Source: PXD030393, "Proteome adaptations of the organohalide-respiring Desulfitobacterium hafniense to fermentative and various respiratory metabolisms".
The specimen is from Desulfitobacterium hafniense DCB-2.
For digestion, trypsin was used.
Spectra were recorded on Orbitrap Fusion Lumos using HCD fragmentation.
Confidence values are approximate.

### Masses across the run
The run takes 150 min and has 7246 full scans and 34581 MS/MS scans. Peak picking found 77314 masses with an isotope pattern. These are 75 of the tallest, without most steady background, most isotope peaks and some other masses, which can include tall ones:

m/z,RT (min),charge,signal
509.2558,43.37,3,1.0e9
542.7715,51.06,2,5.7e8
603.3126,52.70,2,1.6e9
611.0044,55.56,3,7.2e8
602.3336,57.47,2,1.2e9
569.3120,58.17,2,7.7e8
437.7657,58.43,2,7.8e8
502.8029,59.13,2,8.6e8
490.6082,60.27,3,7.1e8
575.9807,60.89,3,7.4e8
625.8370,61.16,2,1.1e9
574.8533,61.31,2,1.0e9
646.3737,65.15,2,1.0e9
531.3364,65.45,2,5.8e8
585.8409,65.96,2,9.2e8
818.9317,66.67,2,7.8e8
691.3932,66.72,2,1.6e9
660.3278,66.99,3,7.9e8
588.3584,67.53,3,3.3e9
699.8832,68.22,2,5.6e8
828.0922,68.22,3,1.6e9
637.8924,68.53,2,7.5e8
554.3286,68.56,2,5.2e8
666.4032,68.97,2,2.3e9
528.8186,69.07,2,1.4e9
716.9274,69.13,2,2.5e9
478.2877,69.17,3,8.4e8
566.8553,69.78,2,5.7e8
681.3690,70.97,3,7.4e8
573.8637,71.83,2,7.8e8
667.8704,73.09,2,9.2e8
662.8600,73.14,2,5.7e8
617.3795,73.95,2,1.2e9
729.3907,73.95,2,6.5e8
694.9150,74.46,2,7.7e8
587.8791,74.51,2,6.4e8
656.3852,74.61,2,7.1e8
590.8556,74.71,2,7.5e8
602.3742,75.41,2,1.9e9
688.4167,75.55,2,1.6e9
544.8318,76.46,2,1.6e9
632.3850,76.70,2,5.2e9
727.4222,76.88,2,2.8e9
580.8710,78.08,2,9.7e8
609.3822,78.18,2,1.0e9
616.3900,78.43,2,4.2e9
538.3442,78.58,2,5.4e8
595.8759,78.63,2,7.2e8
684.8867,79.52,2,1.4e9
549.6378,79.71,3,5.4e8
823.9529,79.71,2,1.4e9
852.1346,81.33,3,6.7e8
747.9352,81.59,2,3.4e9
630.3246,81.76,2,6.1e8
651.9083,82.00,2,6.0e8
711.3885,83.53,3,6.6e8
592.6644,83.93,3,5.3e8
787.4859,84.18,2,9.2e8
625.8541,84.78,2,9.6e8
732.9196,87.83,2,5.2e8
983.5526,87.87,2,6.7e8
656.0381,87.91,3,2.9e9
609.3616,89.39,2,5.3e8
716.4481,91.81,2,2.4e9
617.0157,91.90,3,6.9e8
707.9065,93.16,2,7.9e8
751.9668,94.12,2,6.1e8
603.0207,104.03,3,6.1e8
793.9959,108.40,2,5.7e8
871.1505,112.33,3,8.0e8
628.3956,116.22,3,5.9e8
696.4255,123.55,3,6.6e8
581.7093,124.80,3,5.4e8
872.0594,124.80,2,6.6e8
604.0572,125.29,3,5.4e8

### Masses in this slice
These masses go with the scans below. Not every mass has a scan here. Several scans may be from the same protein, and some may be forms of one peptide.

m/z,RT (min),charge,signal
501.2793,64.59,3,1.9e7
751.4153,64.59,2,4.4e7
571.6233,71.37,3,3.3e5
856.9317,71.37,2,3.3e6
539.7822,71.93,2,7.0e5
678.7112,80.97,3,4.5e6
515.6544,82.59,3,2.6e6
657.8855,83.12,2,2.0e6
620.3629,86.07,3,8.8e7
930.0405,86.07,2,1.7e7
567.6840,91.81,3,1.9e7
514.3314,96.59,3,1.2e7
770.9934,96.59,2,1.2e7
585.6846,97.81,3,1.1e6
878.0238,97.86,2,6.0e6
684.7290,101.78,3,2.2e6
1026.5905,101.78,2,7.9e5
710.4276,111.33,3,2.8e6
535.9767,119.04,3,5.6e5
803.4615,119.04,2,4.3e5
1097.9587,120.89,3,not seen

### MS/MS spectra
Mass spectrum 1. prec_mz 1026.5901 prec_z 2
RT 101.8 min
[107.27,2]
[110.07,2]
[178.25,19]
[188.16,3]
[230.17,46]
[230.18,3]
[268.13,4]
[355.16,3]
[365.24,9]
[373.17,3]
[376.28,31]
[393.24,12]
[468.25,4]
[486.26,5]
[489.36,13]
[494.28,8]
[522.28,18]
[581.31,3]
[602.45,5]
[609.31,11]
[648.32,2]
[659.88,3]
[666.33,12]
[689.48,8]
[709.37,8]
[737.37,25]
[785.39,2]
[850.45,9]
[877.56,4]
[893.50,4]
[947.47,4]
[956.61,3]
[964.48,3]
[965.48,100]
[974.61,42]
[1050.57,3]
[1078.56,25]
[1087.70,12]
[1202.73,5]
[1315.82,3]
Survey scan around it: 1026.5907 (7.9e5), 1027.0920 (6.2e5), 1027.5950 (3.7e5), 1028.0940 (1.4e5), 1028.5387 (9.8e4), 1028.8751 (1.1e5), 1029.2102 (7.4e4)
Hits:
- (tmt)-YESGALDIPSTSLIK(tmt) - 0.99
Protein: Transcriptional regulator, XRE family (Dhaf_0656, B8FVT5)
Annotation:
[107.27,2] unassigned
[110.07,2] unassigned
[178.25,19] unassigned
[188.16,3] unassigned
[230.17,46] cleaved tag
[230.18,3] unassigned
[268.13,4] unassigned
[355.16,3] unassigned
[365.24,9] a(1)
[373.17,3] int(PSTS)
[376.28,31] y(1)
[393.24,12] b(1)
[468.25,4] unassigned
[486.26,5] int(PSTSL)
[489.36,13] y(2)
[494.28,8] a(2)
[522.28,18] b(2)
[581.31,3] a(3)
[602.45,5] y(3)
[609.31,11] b(3)
[648.32,2] b(4)-H2O
[659.88,3] unassigned
[666.33,12] b(4)
[689.48,8] y(4)
[709.37,8] a(5)
[737.37,25] b(5)
[785.39,2] unassigned
[850.45,9] b(6)
[877.56,4] y(6)
[893.50,4] unassigned
[947.47,4] b(7)-H2O
[956.61,3] y(7)-H2O
[964.48,3] unassigned
[965.48,100] b(7)
[974.61,42] y(7)
[1050.57,3] a(8)
[1078.56,25] b(8)
[1087.70,12] y(8)
[1202.73,5] y(9)
[1315.82,3] y(10)

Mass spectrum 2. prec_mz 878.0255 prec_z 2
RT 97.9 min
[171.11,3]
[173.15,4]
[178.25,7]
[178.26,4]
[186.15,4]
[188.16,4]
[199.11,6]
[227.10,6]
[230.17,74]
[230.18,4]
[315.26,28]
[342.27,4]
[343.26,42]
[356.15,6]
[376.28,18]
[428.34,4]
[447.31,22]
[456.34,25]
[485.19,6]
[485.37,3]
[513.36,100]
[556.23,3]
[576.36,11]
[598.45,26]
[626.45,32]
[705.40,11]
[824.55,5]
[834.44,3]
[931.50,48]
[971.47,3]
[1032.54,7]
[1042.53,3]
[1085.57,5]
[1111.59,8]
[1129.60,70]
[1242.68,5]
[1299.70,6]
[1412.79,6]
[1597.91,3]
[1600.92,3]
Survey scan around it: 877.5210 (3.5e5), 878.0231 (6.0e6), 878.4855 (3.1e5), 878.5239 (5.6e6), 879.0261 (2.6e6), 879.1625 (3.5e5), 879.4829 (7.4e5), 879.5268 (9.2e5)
Hits:
- (tmt)-ILGIPTPEEEAK(tmt) - 0.99
Protein: Methylenetetrahydrofolate reductase (Dhaf_0077, B8FY41)
Annotation:
[171.11,3] int(LG)
[173.15,4] unassigned
[178.25,7] unassigned
[178.26,4] unassigned
[186.15,4] unassigned
[188.16,4] unassigned
[199.11,6] int(PT)
[227.10,6] int(PE)
[230.17,74] cleaved tag
[230.18,4] unassigned
[315.26,28] a(1)
[342.27,4] unassigned
[343.26,42] b(1)
[356.15,6] int(PEE)
[376.28,18] y(1)
[428.34,4] a(2)
[447.31,22] y(2)
[456.34,25] b(2)
[485.19,6] int(PEEE)
[485.37,3] a(3)
[513.36,100] b(3)
[556.23,3] int(PEEEA)
[576.36,11] y(3)
[598.45,26] a(4)
[626.45,32] b(4)
[705.40,11] y(4)
[824.55,5] b(6)
[834.44,3] y(5)
[931.50,48] y(6)
[971.47,3] unassigned
[1032.54,7] y(7)
[1042.53,3] unassigned
[1085.57,5] unassigned
[1111.59,8] y(8)-H2O
[1129.60,70] y(8)
[1242.68,5] y(9)
[1299.70,6] y(10)
[1412.79,6] y(11)
[1597.91,3] unassigned
[1600.92,3] unassigned

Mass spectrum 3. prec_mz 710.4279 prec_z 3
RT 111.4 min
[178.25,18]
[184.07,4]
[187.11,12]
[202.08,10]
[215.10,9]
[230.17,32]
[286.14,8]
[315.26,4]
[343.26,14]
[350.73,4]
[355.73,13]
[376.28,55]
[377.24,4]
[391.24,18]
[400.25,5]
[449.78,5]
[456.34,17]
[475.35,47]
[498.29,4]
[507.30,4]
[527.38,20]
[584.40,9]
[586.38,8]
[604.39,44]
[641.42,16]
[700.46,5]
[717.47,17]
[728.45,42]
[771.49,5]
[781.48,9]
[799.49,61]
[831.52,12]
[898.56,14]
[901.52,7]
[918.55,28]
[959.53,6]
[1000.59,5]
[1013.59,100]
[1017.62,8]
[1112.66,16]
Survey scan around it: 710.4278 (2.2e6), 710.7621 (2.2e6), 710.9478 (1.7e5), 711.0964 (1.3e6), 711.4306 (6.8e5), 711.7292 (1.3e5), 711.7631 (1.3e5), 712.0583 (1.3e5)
Hits:
- (tmt)-LLAGGSAVDVVSNLEVK(tmt) - 0.99
Protein: Valine--tRNA ligase (valS, B8FVG4)
Annotation:
[178.25,18] unassigned
[184.07,4] int(SN-H2O)
[187.11,12] int(VS)
[202.08,10] int(SN)
[215.10,9] int(VD)
[230.17,32] cleaved tag
[286.14,8] int(AVD)
[315.26,4] a(1)
[343.26,14] b(1)
[350.73,4] unassigned
[355.73,13] unassigned
[376.28,55] y(1)
[377.24,4] unassigned
[391.24,18] unassigned
[400.25,5] unassigned
[449.78,5] unassigned
[456.34,17] b(2)
[475.35,47] y(2)
[498.29,4] unassigned
[507.30,4] unassigned
[527.38,20] b(3)
[584.40,9] b(4)
[586.38,8] y(3)-H2O
[604.39,44] y(3)
[641.42,16] b(5)
[700.46,5] a(6)
[717.47,17] y(4)
[728.45,42] b(6)
[771.49,5] a(7)
[781.48,9] b(7)-H2O
[799.49,61] b(7)
[831.52,12] y(5)
[898.56,14] b(8)
[901.52,7] y(6)-NH3
[918.55,28] y(6)
[959.53,6] unassigned
[1000.59,5] y(7)-NH3
[1013.59,100] b(9)
[1017.62,8] y(7)
[1112.66,16] b(10)

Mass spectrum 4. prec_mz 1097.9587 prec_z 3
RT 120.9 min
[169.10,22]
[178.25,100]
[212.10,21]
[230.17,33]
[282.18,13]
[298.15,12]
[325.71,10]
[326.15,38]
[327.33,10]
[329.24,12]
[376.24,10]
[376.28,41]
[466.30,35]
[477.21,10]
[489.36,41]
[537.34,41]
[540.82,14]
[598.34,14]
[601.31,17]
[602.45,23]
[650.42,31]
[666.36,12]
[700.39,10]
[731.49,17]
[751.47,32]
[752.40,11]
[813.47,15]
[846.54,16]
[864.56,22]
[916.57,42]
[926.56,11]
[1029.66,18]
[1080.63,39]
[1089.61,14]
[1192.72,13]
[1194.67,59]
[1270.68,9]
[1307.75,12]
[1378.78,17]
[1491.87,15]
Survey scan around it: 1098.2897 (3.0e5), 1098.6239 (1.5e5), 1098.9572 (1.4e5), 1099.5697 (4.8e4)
Hits:
- (tmt)-VHALTITDNPGGNPAILADYLGQEILK(tmt) - 0.99
Protein: Methylenetetrahydrofolate reductase (Dhaf_0077, B8FY41)
Annotation:
[169.10,22] int(PA)
[178.25,100] unassigned
[212.10,21] int(NP)
[230.17,33] cleaved tag
[282.18,13] int(PAI)
[298.15,12] unassigned
[325.71,10] b(4) 2+
[326.15,38] int(NPGG)
[327.33,10] unassigned
[329.24,12] b(1)
[376.24,10] b(5) 2+
[376.28,41] y(1)
[466.30,35] b(2)
[477.21,10] unassigned
[489.36,41] y(2)
[537.34,41] b(3)
[540.82,14] b(8) 2+
[598.34,14] unassigned
[601.31,17] unassigned
[602.45,23] y(3)
[650.42,31] b(4)
[666.36,12] b(11)-NH3 2+
[700.39,10] unassigned
[731.49,17] y(4)
[751.47,32] b(5)
[752.40,11] unassigned
[813.47,15] unassigned
[846.54,16] b(6)-H2O
[864.56,22] b(6)
[916.57,42] y(6)
[926.56,11] unassigned
[1029.66,18] y(7)
[1080.63,39] b(8)
[1089.61,14] unassigned
[1192.72,13] y(8)
[1194.67,59] b(9)
[1270.68,9] unassigned
[1307.75,12] y(9)
[1378.78,17] y(10)
[1491.87,15] y(11)

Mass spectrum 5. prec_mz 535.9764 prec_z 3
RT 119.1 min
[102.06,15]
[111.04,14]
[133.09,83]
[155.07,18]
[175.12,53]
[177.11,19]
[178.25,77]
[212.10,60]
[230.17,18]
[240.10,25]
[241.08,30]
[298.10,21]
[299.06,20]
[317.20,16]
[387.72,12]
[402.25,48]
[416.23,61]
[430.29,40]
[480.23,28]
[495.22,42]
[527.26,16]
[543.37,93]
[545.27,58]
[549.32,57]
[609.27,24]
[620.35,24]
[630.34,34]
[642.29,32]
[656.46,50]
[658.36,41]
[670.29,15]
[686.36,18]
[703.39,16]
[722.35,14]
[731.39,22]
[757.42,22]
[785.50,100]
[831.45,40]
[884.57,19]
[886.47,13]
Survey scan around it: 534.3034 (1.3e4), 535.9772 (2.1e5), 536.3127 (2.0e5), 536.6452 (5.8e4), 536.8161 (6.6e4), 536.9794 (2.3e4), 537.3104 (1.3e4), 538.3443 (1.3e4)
Hits:
- (tmt)-SILLEVLEGTM(ox)R - 0.99
Protein: Valine--tRNA ligase (valS, B8FVG4)
Annotation:
[102.06,15] imm(E)
[111.04,14] unassigned
[133.09,83] unassigned
[155.07,18] unassigned
[175.12,53] y(1)
[177.11,19] unassigned
[178.25,77] unassigned
[212.10,60] y(3) 2+
[230.17,18] cleaved tag
[240.10,25] unassigned
[241.08,30] unassigned
[298.10,21] unassigned
[299.06,20] unassigned
[317.20,16] b(1)
[387.72,12] unassigned
[402.25,48] unassigned
[416.23,61] y(4)-CH4SO
[430.29,40] b(2)
[480.23,28] y(4)
[495.22,42] unassigned
[527.26,16] unassigned
[543.37,93] b(3)
[545.27,58] y(5)-CH4SO
[549.32,57] unassigned
[609.27,24] y(5)
[620.35,24] unassigned
[630.34,34] unassigned
[642.29,32] unassigned
[656.46,50] b(4)
[658.36,41] y(6)-CH4SO
[670.29,15] unassigned
[686.36,18] unassigned
[703.39,16] unassigned
[722.35,14] y(6)
[731.39,22] unassigned
[757.42,22] y(7)-CH4SO
[785.50,100] b(5)
[831.45,40] unassigned
[884.57,19] b(6)
[886.47,13] y(8)-CH4SO

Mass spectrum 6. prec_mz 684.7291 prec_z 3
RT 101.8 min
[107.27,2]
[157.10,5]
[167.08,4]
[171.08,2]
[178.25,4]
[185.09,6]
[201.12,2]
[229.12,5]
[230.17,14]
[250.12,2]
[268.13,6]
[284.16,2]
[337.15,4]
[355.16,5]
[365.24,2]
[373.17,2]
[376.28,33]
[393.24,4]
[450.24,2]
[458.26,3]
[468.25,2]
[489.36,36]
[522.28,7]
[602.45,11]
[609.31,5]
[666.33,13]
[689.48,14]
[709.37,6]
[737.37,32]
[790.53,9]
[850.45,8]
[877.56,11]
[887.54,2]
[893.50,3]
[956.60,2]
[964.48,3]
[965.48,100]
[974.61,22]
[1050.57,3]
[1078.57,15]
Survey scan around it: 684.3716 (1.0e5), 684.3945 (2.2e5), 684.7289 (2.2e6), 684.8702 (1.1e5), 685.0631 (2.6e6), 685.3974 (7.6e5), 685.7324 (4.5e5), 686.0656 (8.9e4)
Same neutral mass as scan 1, at another charge and at about the same time. The peaks in common include scan 1's b(7), b(8), y(1), y(2), y(3), y(4), y(6) and y(7).
Hits:
- (tmt)-YESGALDIPSTSLIK(tmt) - 0.99
Protein: Transcriptional regulator, XRE family (Dhaf_0656, B8FVT5)
Annotation:
[107.27,2] unassigned
[157.10,5] int(PS-CO)
[167.08,4] int(PS-H2O)
[171.08,2] unassigned
[178.25,4] unassigned
[185.09,6] int(PS)
[201.12,2] int(SL)
[229.12,5] int(LD)
[230.17,14] cleaved tag
[250.12,2] unassigned
[268.13,6] unassigned
[284.16,2] unassigned
[337.15,4] unassigned
[355.16,5] unassigned
[365.24,2] a(1)
[373.17,2] int(PSTS)
[376.28,33] y(1)
[393.24,4] b(1)
[450.24,2] unassigned
[458.26,3] unassigned
[468.25,2] unassigned
[489.36,36] y(2)
[522.28,7] b(2)
[602.45,11] y(3)
[609.31,5] b(3)
[666.33,13] b(4)
[689.48,14] y(4)
[709.37,6] a(5)
[737.37,32] b(5)
[790.53,9] y(5)
[850.45,8] b(6)
[877.56,11] y(6)
[887.54,2] unassigned
[893.50,3] unassigned
[956.60,2] y(7)-H2O
[964.48,3] unassigned
[965.48,100] b(7)
[974.61,22] y(7)
[1050.57,3] a(8)
[1078.57,15] b(8)

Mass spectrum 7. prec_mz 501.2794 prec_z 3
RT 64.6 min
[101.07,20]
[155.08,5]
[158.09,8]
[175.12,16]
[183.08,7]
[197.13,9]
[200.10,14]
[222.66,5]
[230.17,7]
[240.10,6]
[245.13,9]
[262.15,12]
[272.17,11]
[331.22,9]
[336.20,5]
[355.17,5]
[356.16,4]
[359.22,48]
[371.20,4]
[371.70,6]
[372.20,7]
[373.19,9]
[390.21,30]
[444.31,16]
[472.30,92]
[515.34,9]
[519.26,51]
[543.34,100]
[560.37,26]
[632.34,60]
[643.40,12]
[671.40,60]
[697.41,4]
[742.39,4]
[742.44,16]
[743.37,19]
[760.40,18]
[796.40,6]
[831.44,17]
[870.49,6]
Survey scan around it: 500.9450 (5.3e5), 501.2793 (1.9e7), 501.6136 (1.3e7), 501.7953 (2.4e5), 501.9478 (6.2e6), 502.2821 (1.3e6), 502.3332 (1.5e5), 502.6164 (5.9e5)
Hits:
- (tmt)-EIAQAQLEQSR - 0.99
Protein: Valine--tRNA ligase (valS, B8FVG4)
Annotation:
[101.07,20] imm(Q)
[155.08,5] unassigned
[158.09,8] y(1)-NH3
[175.12,16] y(1)
[183.08,7] unassigned
[197.13,9] unassigned
[200.10,14] int(AQ)
[222.66,5] unassigned
[230.17,7] cleaved tag
[240.10,6] unassigned
[245.13,9] y(2)-NH3
[262.15,12] y(2)
[272.17,11] unassigned
[331.22,9] a(1)
[336.20,5] unassigned
[355.17,5] unassigned
[356.16,4] unassigned
[359.22,48] b(1)
[371.20,4] int(QLE)
[371.70,6] y(6)-H2O 2+
[372.20,7] y(3)-H2O
[373.19,9] y(3)-NH3
[390.21,30] y(3)
[444.31,16] a(2)
[472.30,92] b(2)
[515.34,9] a(3)
[519.26,51] y(4)
[543.34,100] b(3)
[560.37,26] unassigned
[632.34,60] y(5)
[643.40,12] a(4)
[671.40,60] b(4)
[697.41,4] unassigned
[742.39,4] y(6)-H2O
[742.44,16] b(5)
[743.37,19] y(6)-NH3
[760.40,18] y(6)
[796.40,6] unassigned
[831.44,17] y(7)
[870.49,6] b(6)

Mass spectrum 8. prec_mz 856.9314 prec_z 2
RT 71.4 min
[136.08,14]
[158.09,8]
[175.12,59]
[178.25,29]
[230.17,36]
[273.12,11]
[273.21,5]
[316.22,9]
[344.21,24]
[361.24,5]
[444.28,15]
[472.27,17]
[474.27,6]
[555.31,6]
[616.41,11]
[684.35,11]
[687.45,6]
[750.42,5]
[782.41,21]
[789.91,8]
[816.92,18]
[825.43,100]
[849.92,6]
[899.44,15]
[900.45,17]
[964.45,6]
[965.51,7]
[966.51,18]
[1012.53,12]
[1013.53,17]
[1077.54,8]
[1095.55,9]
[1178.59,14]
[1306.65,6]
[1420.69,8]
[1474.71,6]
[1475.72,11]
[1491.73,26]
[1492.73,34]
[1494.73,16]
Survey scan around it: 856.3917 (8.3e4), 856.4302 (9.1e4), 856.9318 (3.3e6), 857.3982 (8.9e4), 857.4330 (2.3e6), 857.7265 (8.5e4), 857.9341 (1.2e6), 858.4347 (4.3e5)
Hits:
- (tmt)-NQM(ox)ESQLYALDR - 0.99
Protein: Methylenetetrahydrofolate reductase (Dhaf_0077, B8FY41)
Annotation:
[136.08,14] imm(Y)
[158.09,8] y(1)-NH3
[175.12,59] y(1)
[178.25,29] unassigned
[230.17,36] cleaved tag
[273.12,11] y(2)-NH3
[273.21,5] unassigned
[316.22,9] a(1)
[344.21,24] b(1)
[361.24,5] unassigned
[444.28,15] a(2)
[472.27,17] b(2)
[474.27,6] y(4)
[555.31,6] b(3)-CH4SO
[616.41,11] unassigned
[684.35,11] b(4)-CH4SO
[687.45,6] unassigned
[750.42,5] y(6)
[782.41,21] unassigned
[789.91,8] unassigned
[816.92,18] unassigned
[825.43,100] unassigned
[849.92,6] unassigned
[899.44,15] b(6)-CH4SO
[900.45,17] b(6)-CH4SO 13C
[964.45,6] unassigned
[965.51,7] y(8)
[966.51,18] unassigned
[1012.53,12] b(7)-CH4SO
[1013.53,17] unassigned
[1077.54,8] unassigned
[1095.55,9] unassigned
[1178.59,14] unassigned
[1306.65,6] unassigned
[1420.69,8] unassigned
[1474.71,6] unassigned
[1475.72,11] unassigned
[1491.73,26] unassigned
[1492.73,34] unassigned
[1494.73,16] unassigned

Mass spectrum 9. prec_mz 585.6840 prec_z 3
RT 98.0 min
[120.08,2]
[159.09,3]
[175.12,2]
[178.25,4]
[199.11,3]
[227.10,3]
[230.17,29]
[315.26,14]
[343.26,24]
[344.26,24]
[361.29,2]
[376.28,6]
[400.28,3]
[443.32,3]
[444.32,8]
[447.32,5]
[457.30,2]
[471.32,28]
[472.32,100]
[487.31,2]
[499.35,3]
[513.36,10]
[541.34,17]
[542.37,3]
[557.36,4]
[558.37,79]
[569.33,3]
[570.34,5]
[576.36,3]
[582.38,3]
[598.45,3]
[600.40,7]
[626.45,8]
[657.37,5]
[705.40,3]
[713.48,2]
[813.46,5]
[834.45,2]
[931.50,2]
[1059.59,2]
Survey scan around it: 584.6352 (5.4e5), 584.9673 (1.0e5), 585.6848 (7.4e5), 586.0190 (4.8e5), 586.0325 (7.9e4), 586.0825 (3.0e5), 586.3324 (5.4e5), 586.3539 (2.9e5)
The same neutral mass as scan 2, at another charge and at about the same time. The peaks in common include scan 2's b(3), b(4), y(1), y(2), y(3), y(4), y(5) and y(6).
Hits:
- (tmt)-ILGIPTPEEEAK(tmt) - 0.99
Protein: Methylenetetrahydrofolate reductase (Dhaf_0077, B8FY41)
Annotation:
[120.08,2] unassigned
[159.09,3] unassigned
[175.12,2] unassigned
[178.25,4] unassigned
[199.11,3] unassigned
[227.10,3] unassigned
[230.17,29] cleaved tag
[315.26,14] a(1)
[343.26,24] b(1)
[344.26,24] unassigned
[361.29,2] unassigned
[376.28,6] y(1)
[400.28,3] unassigned
[443.32,3] unassigned
[444.32,8] unassigned
[447.32,5] y(2)
[457.30,2] unassigned
[471.32,28] unassigned
[472.32,100] unassigned
[487.31,2] unassigned
[499.35,3] unassigned
[513.36,10] b(3)
[541.34,17] unassigned
[542.37,3] unassigned
[557.36,4] unassigned
[558.37,79] unassigned
[569.33,3] unassigned
[570.34,5] unassigned
[576.36,3] y(3)
[582.38,3] unassigned
[598.45,3] a(4)
[600.40,7] unassigned
[626.45,8] b(4)
[657.37,5] unassigned
[705.40,3] y(4)
[713.48,2] unassigned
[813.46,5] unassigned
[834.45,2] y(5)
[931.50,2] y(6)
[1059.59,2] unassigned
Apparently also in the isolation window: (tmt)-GIVTISSGDIAEGVGVSPAQVR (4+, m/z 586.08): y(1) 175.12, b(2) 400.28, b(3) 499.35, y(5) 570.34, b(4) 600.40, y(6) 657.37, b(5) 713.48, y(8) 813.46, b(9) 1059.59

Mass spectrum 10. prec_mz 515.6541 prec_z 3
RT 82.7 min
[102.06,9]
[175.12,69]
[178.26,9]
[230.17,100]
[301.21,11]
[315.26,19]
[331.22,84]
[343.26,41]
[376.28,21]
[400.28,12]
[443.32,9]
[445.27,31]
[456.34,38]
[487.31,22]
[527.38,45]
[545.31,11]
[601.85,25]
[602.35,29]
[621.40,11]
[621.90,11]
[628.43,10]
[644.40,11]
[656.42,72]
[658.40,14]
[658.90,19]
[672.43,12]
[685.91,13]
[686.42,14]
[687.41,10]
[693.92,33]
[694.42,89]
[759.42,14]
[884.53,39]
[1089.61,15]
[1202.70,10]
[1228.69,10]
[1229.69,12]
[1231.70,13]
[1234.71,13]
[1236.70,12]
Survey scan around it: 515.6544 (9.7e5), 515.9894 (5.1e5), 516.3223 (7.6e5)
Hits:
- (tmt)-LLAEIDK(tmt)ER - 0.99
Protein: Methylenetetrahydrofolate reductase (Dhaf_0077, B8FY41)
Annotation:
[102.06,9] imm(E)
[175.12,69] y(1)
[178.26,9] unassigned
[230.17,100] cleaved tag
[301.21,11] unassigned
[315.26,19] a(1)
[331.22,84] y(3) 2+
[343.26,41] b(1)
[376.28,21] unassigned
[400.28,12] unassigned
[443.32,9] unassigned
[445.27,31] y(5) 2+
[456.34,38] b(2)
[487.31,22] int(K(tmt)E)
[527.38,45] b(3)
[545.31,11] y(7) 2+
[601.85,25] y(8) 2+
[602.35,29] y(8) 2+ 13C
[621.40,11] b(7) 2+
[621.90,11] b(7) 2+ 13C
[628.43,10] a(4)
[644.40,11] y(3)-NH3
[656.42,72] b(4)
[658.40,14] unassigned
[658.90,19] unassigned
[672.43,12] unassigned
[685.91,13] unassigned
[686.42,14] unassigned
[687.41,10] unassigned
[693.92,33] unassigned
[694.42,89] unassigned
[759.42,14] y(4)-NH3
[884.53,39] b(6)
[1089.61,15] y(7)
[1202.70,10] y(8)
[1228.69,10] unassigned
[1229.69,12] unassigned
[1231.70,13] unassigned
[1234.71,13] unassigned
[1236.70,12] unassigned

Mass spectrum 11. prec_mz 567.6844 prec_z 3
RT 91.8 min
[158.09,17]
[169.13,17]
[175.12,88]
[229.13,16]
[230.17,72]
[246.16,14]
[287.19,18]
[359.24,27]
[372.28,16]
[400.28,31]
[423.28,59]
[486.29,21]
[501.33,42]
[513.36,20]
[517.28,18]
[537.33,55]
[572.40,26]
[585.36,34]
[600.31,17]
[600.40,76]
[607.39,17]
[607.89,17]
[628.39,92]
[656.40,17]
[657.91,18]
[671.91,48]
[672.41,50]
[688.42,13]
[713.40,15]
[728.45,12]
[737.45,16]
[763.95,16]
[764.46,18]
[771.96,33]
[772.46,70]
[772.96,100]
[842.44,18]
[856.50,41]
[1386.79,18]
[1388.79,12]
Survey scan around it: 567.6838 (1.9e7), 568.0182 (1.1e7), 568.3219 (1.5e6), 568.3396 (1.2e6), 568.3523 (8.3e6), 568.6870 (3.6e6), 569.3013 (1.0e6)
Hits:
- (tmt)-GLLDLDK(tmt)EIAR - 0.99
Protein: Valine--tRNA ligase (valS, B8FVG4)
Annotation:
[158.09,17] y(1)-NH3
[169.13,17] unassigned
[175.12,88] y(1)
[229.13,16] y(2)-NH3
[230.17,72] cleaved tag
[246.16,14] y(2)
[287.19,18] b(1)
[359.24,27] y(3)
[372.28,16] a(2)
[400.28,31] b(2)
[423.28,59] y(5) 2+
[486.29,21] unassigned
[501.33,42] unassigned
[513.36,20] b(3)
[517.28,18] unassigned
[537.33,55] y(7) 2+
[572.40,26] unassigned
[585.36,34] unassigned
[600.31,17] unassigned
[600.40,76] a(4)
[607.39,17] b(7) 2+
[607.89,17] b(7) 2+ 13C
[628.39,92] b(4)
[656.40,17] unassigned
[657.91,18] unassigned
[671.91,48] b(8) 2+
[672.41,50] b(8) 2+ 13C
[688.42,13] unassigned
[713.40,15] unassigned
[728.45,12] b(9) 2+
[737.45,16] unassigned
[763.95,16] unassigned
[764.46,18] unassigned
[771.96,33] unassigned
[772.46,70] unassigned
[772.96,100] unassigned
[842.44,18] unassigned
[856.50,41] b(6)
[1386.79,18] unassigned
[1388.79,12] unassigned

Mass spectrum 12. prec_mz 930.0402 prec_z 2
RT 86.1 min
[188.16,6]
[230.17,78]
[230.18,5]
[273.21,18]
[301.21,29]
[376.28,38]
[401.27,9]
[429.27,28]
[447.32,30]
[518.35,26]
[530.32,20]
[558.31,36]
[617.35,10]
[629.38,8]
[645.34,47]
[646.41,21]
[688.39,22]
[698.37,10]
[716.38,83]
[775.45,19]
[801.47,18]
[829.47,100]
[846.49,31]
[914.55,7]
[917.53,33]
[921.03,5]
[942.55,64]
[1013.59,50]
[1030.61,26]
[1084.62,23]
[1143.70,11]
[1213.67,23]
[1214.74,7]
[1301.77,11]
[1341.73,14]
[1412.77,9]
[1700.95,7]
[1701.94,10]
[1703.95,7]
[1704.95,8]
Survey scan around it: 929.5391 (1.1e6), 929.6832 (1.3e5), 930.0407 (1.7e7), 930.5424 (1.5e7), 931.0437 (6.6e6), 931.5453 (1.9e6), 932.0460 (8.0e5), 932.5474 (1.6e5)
Hits:
- (tmt)-AQESALLAAEQAAK(tmt) - 0.99
Protein: Methylenetetrahydrofolate reductase (Dhaf_0077, B8FY41)
Annotation:
[188.16,6] unassigned
[230.17,78] cleaved tag
[230.18,5] unassigned
[273.21,18] a(1)
[301.21,29] b(1)
[376.28,38] y(1)
[401.27,9] a(2)
[429.27,28] b(2)
[447.32,30] y(2)
[518.35,26] y(3)
[530.32,20] a(3)
[558.31,36] b(3)
[617.35,10] a(4)
[629.38,8] y(4)-NH3
[645.34,47] b(4)
[646.41,21] y(4)
[688.39,22] a(5)
[698.37,10] b(5)-H2O
[716.38,83] b(5)
[775.45,19] y(5)
[801.47,18] a(6)
[829.47,100] b(6)
[846.49,31] y(6)
[914.55,7] a(7)
[917.53,33] y(7)
[921.03,5] precursor-H2O 2+
[942.55,64] b(7)
[1013.59,50] b(8)
[1030.61,26] y(8)
[1084.62,23] b(9)
[1143.70,11] y(9)
[1213.67,23] b(10)
[1214.74,7] y(10)
[1301.77,11] y(11)
[1341.73,14] b(11)
[1412.77,9] b(12)
[1700.95,7] unassigned
[1701.94,10] unassigned
[1703.95,7] unassigned
[1704.95,8] unassigned

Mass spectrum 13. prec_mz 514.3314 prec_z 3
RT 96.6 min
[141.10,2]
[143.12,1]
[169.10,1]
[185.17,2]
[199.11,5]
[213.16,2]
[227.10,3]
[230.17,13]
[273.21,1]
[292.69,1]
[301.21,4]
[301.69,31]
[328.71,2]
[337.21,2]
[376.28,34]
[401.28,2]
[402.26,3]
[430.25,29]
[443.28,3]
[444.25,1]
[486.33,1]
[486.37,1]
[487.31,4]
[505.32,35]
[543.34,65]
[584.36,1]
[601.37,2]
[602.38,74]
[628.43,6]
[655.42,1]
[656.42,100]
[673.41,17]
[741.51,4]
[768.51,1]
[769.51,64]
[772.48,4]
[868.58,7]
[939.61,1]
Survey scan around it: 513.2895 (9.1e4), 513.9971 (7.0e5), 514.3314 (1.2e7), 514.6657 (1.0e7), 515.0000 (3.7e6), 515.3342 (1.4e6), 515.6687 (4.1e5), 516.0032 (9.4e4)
Hits:
- (tmt)-AEIILVAPEK(tmt) - 0.99
Protein: Valine--tRNA ligase (valS, B8FVG4)
Annotation:
[141.10,2] int(AP-CO)
[143.12,1] unassigned
[169.10,1] int(AP)
[185.17,2] int(LV-CO)
[199.11,5] int(PE-CO)
[213.16,2] int(LV)
[227.10,3] int(PE)
[230.17,13] cleaved tag
[273.21,1] a(1)
[292.69,1] y(3)-H2O 2+
[301.21,4] b(1)
[301.69,31] y(3) 2+
[328.71,2] unassigned
[337.21,2] y(4) 2+
[376.28,34] y(1)
[401.28,2] unassigned
[402.26,3] a(2)
[430.25,29] b(2)
[443.28,3] y(6) 2+
[444.25,1] unassigned
[486.33,1] unassigned
[486.37,1] unassigned
[487.31,4] y(2)-H2O
[505.32,35] y(2)
[543.34,65] b(3)
[584.36,1] y(3)-H2O
[601.37,2] unassigned
[602.38,74] y(3)
[628.43,6] a(4)
[655.42,1] unassigned
[656.42,100] b(4)
[673.41,17] y(4)
[741.51,4] a(5)
[768.51,1] unassigned
[769.51,64] b(5)
[772.48,4] y(5)
[868.58,7] b(6)
[939.61,1] b(7)

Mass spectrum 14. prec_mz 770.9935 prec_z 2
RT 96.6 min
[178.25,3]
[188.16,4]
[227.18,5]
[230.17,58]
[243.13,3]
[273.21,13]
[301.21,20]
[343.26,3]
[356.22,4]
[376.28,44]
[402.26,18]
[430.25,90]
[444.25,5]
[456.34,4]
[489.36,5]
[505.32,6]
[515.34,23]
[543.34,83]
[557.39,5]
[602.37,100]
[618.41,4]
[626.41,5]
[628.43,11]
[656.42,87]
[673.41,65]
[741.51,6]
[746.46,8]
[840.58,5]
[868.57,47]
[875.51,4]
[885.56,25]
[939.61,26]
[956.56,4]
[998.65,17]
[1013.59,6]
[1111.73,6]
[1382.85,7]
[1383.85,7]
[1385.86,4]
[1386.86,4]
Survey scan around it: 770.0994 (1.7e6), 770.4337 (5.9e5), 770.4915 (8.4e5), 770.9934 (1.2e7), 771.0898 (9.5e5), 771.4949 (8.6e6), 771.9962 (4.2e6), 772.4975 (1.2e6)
The same neutral mass as scan 13, at another charge and at about the same time. Recurring here: scan 13's b(3), b(4), b(6), b(7), y(1), y(2), y(3) and y(4).
Hits:
- (tmt)-AEIILVAPEK(tmt) - 0.99
Protein: Valine--tRNA ligase (valS, B8FVG4)
Annotation:
[178.25,3] unassigned
[188.16,4] unassigned
[227.18,5] int(II)
[230.17,58] cleaved tag
[243.13,3] int(EI)
[273.21,13] a(1)
[301.21,20] b(1)
[343.26,3] unassigned
[356.22,4] int(EII)
[376.28,44] y(1)
[402.26,18] a(2)
[430.25,90] b(2)
[444.25,5] unassigned
[456.34,4] unassigned
[489.36,5] unassigned
[505.32,6] y(2)
[515.34,23] a(3)
[543.34,83] b(3)
[557.39,5] unassigned
[602.37,100] y(3)
[618.41,4] unassigned
[626.41,5] unassigned
[628.43,11] a(4)
[656.42,87] b(4)
[673.41,65] y(4)
[741.51,6] unassigned
[746.46,8] unassigned
[840.58,5] a(6)
[868.57,47] b(6)
[875.51,4] unassigned
[885.56,25] y(6)
[939.61,26] b(7)
[956.56,4] unassigned
[998.65,17] y(7)
[1013.59,6] unassigned
[1111.73,6] y(8)
[1382.85,7] unassigned
[1383.85,7] unassigned
[1385.86,4] unassigned
[1386.86,4] unassigned

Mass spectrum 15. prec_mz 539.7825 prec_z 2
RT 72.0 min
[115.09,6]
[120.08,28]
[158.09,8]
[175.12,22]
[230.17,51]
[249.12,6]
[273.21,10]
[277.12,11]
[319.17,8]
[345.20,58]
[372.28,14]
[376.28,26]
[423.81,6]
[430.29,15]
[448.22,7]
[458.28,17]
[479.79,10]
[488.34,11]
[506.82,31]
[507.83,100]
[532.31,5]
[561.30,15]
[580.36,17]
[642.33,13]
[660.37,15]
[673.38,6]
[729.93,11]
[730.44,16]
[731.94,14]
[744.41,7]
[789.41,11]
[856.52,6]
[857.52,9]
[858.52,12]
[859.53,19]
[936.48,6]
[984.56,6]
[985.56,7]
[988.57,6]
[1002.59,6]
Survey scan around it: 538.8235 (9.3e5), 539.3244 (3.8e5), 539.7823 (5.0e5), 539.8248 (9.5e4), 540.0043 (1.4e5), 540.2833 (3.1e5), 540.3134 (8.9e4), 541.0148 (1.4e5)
Hits:
- AAFEVLESGR - 0.99
Protein: Valine--tRNA ligase (valS, B8FVG4)
Annotation:
[115.09,6] a(2)
[120.08,28] imm(F)
[158.09,8] y(1)-NH3
[175.12,22] y(1)
[230.17,51] unassigned
[249.12,6] unassigned
[273.21,10] unassigned
[277.12,11] unassigned
[319.17,8] y(3)
[345.20,58] unassigned
[372.28,14] unassigned
[376.28,26] unassigned
[423.81,6] unassigned
[430.29,15] unassigned
[448.22,7] y(4)
[458.28,17] unassigned
[479.79,10] unassigned
[488.34,11] unassigned
[506.82,31] unassigned
[507.83,100] unassigned
[532.31,5] unassigned
[561.30,15] y(5)
[580.36,17] unassigned
[642.33,13] unassigned
[660.37,15] y(6)
[673.38,6] unassigned
[729.93,11] unassigned
[730.44,16] unassigned
[731.94,14] unassigned
[744.41,7] unassigned
[789.41,11] y(7)
[856.52,6] unassigned
[857.52,9] unassigned
[858.52,12] unassigned
[859.53,19] unassigned
[936.48,6] y(8)
[984.56,6] unassigned
[985.56,7] unassigned
[988.57,6] unassigned
[1002.59,6] unassigned

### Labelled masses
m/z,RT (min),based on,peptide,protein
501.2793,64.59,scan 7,(tmt)-EIAQAQLEQSR,valS
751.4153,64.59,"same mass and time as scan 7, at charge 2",(tmt)-EIAQAQLEQSR,valS
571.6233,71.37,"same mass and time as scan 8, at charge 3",(tmt)-NQM(ox)ESQLYALDR,Methylenetetrahydrofolate reductase (B8FY41)
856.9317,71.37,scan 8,(tmt)-NQM(ox)ESQLYALDR,Methylenetetrahydrofolate reductase (B8FY41)
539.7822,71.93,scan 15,AAFEVLESGR,valS
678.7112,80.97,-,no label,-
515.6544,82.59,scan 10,(tmt)-LLAEIDK(tmt)ER,Methylenetetrahydrofolate reductase (B8FY41)
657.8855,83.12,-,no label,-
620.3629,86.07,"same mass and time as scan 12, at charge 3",(tmt)-AQESALLAAEQAAK(tmt),Methylenetetrahydrofolate reductase (B8FY41)
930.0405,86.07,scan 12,(tmt)-AQESALLAAEQAAK(tmt),Methylenetetrahydrofolate reductase (B8FY41)
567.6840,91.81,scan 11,(tmt)-GLLDLDK(tmt)EIAR,valS
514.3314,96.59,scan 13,(tmt)-AEIILVAPEK(tmt),valS
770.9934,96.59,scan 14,(tmt)-AEIILVAPEK(tmt),valS
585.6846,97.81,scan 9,(tmt)-ILGIPTPEEEAK(tmt),Methylenetetrahydrofolate reductase (B8FY41)
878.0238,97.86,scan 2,(tmt)-ILGIPTPEEEAK(tmt),Methylenetetrahydrofolate reductase (B8FY41)
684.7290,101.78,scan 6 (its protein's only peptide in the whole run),(tmt)-YESGALDIPSTSLIK(tmt),"Transcriptional regulator, XRE family (B8FVT5) (rests on one peptide)"
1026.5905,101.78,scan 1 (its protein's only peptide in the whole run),(tmt)-YESGALDIPSTSLIK(tmt),"Transcriptional regulator, XRE family (B8FVT5) (rests on one peptide)"
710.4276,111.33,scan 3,(tmt)-LLAGGSAVDVVSNLEVK(tmt),valS
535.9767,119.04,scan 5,(tmt)-SILLEVLEGTM(ox)R,valS
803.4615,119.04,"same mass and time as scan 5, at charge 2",(tmt)-SILLEVLEGTM(ox)R,valS
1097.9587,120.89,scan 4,(tmt)-VHALTITDNPGGNPAILADYLGQEILK(tmt),Methylenetetrahydrofolate reductase (B8FY41)

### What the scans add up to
- Scans 2, 4, 8, 9, 10 and 12: 5 peptides of Methylenetetrahydrofolate reductase (Dhaf_0077, B8FY41). These scans cover residues 31-44, 48-74, 91-102, 252-260 and 504-515 of its 523 residues.
- Scans 3, 5, 7, 11, 13, 14 and 15: 6 peptides of Valine--tRNA ligase (valS, B8FVG4). These scans cover residues 671-682, 751-770, 775-791, 811-821 and 825-835 of its 881 residues.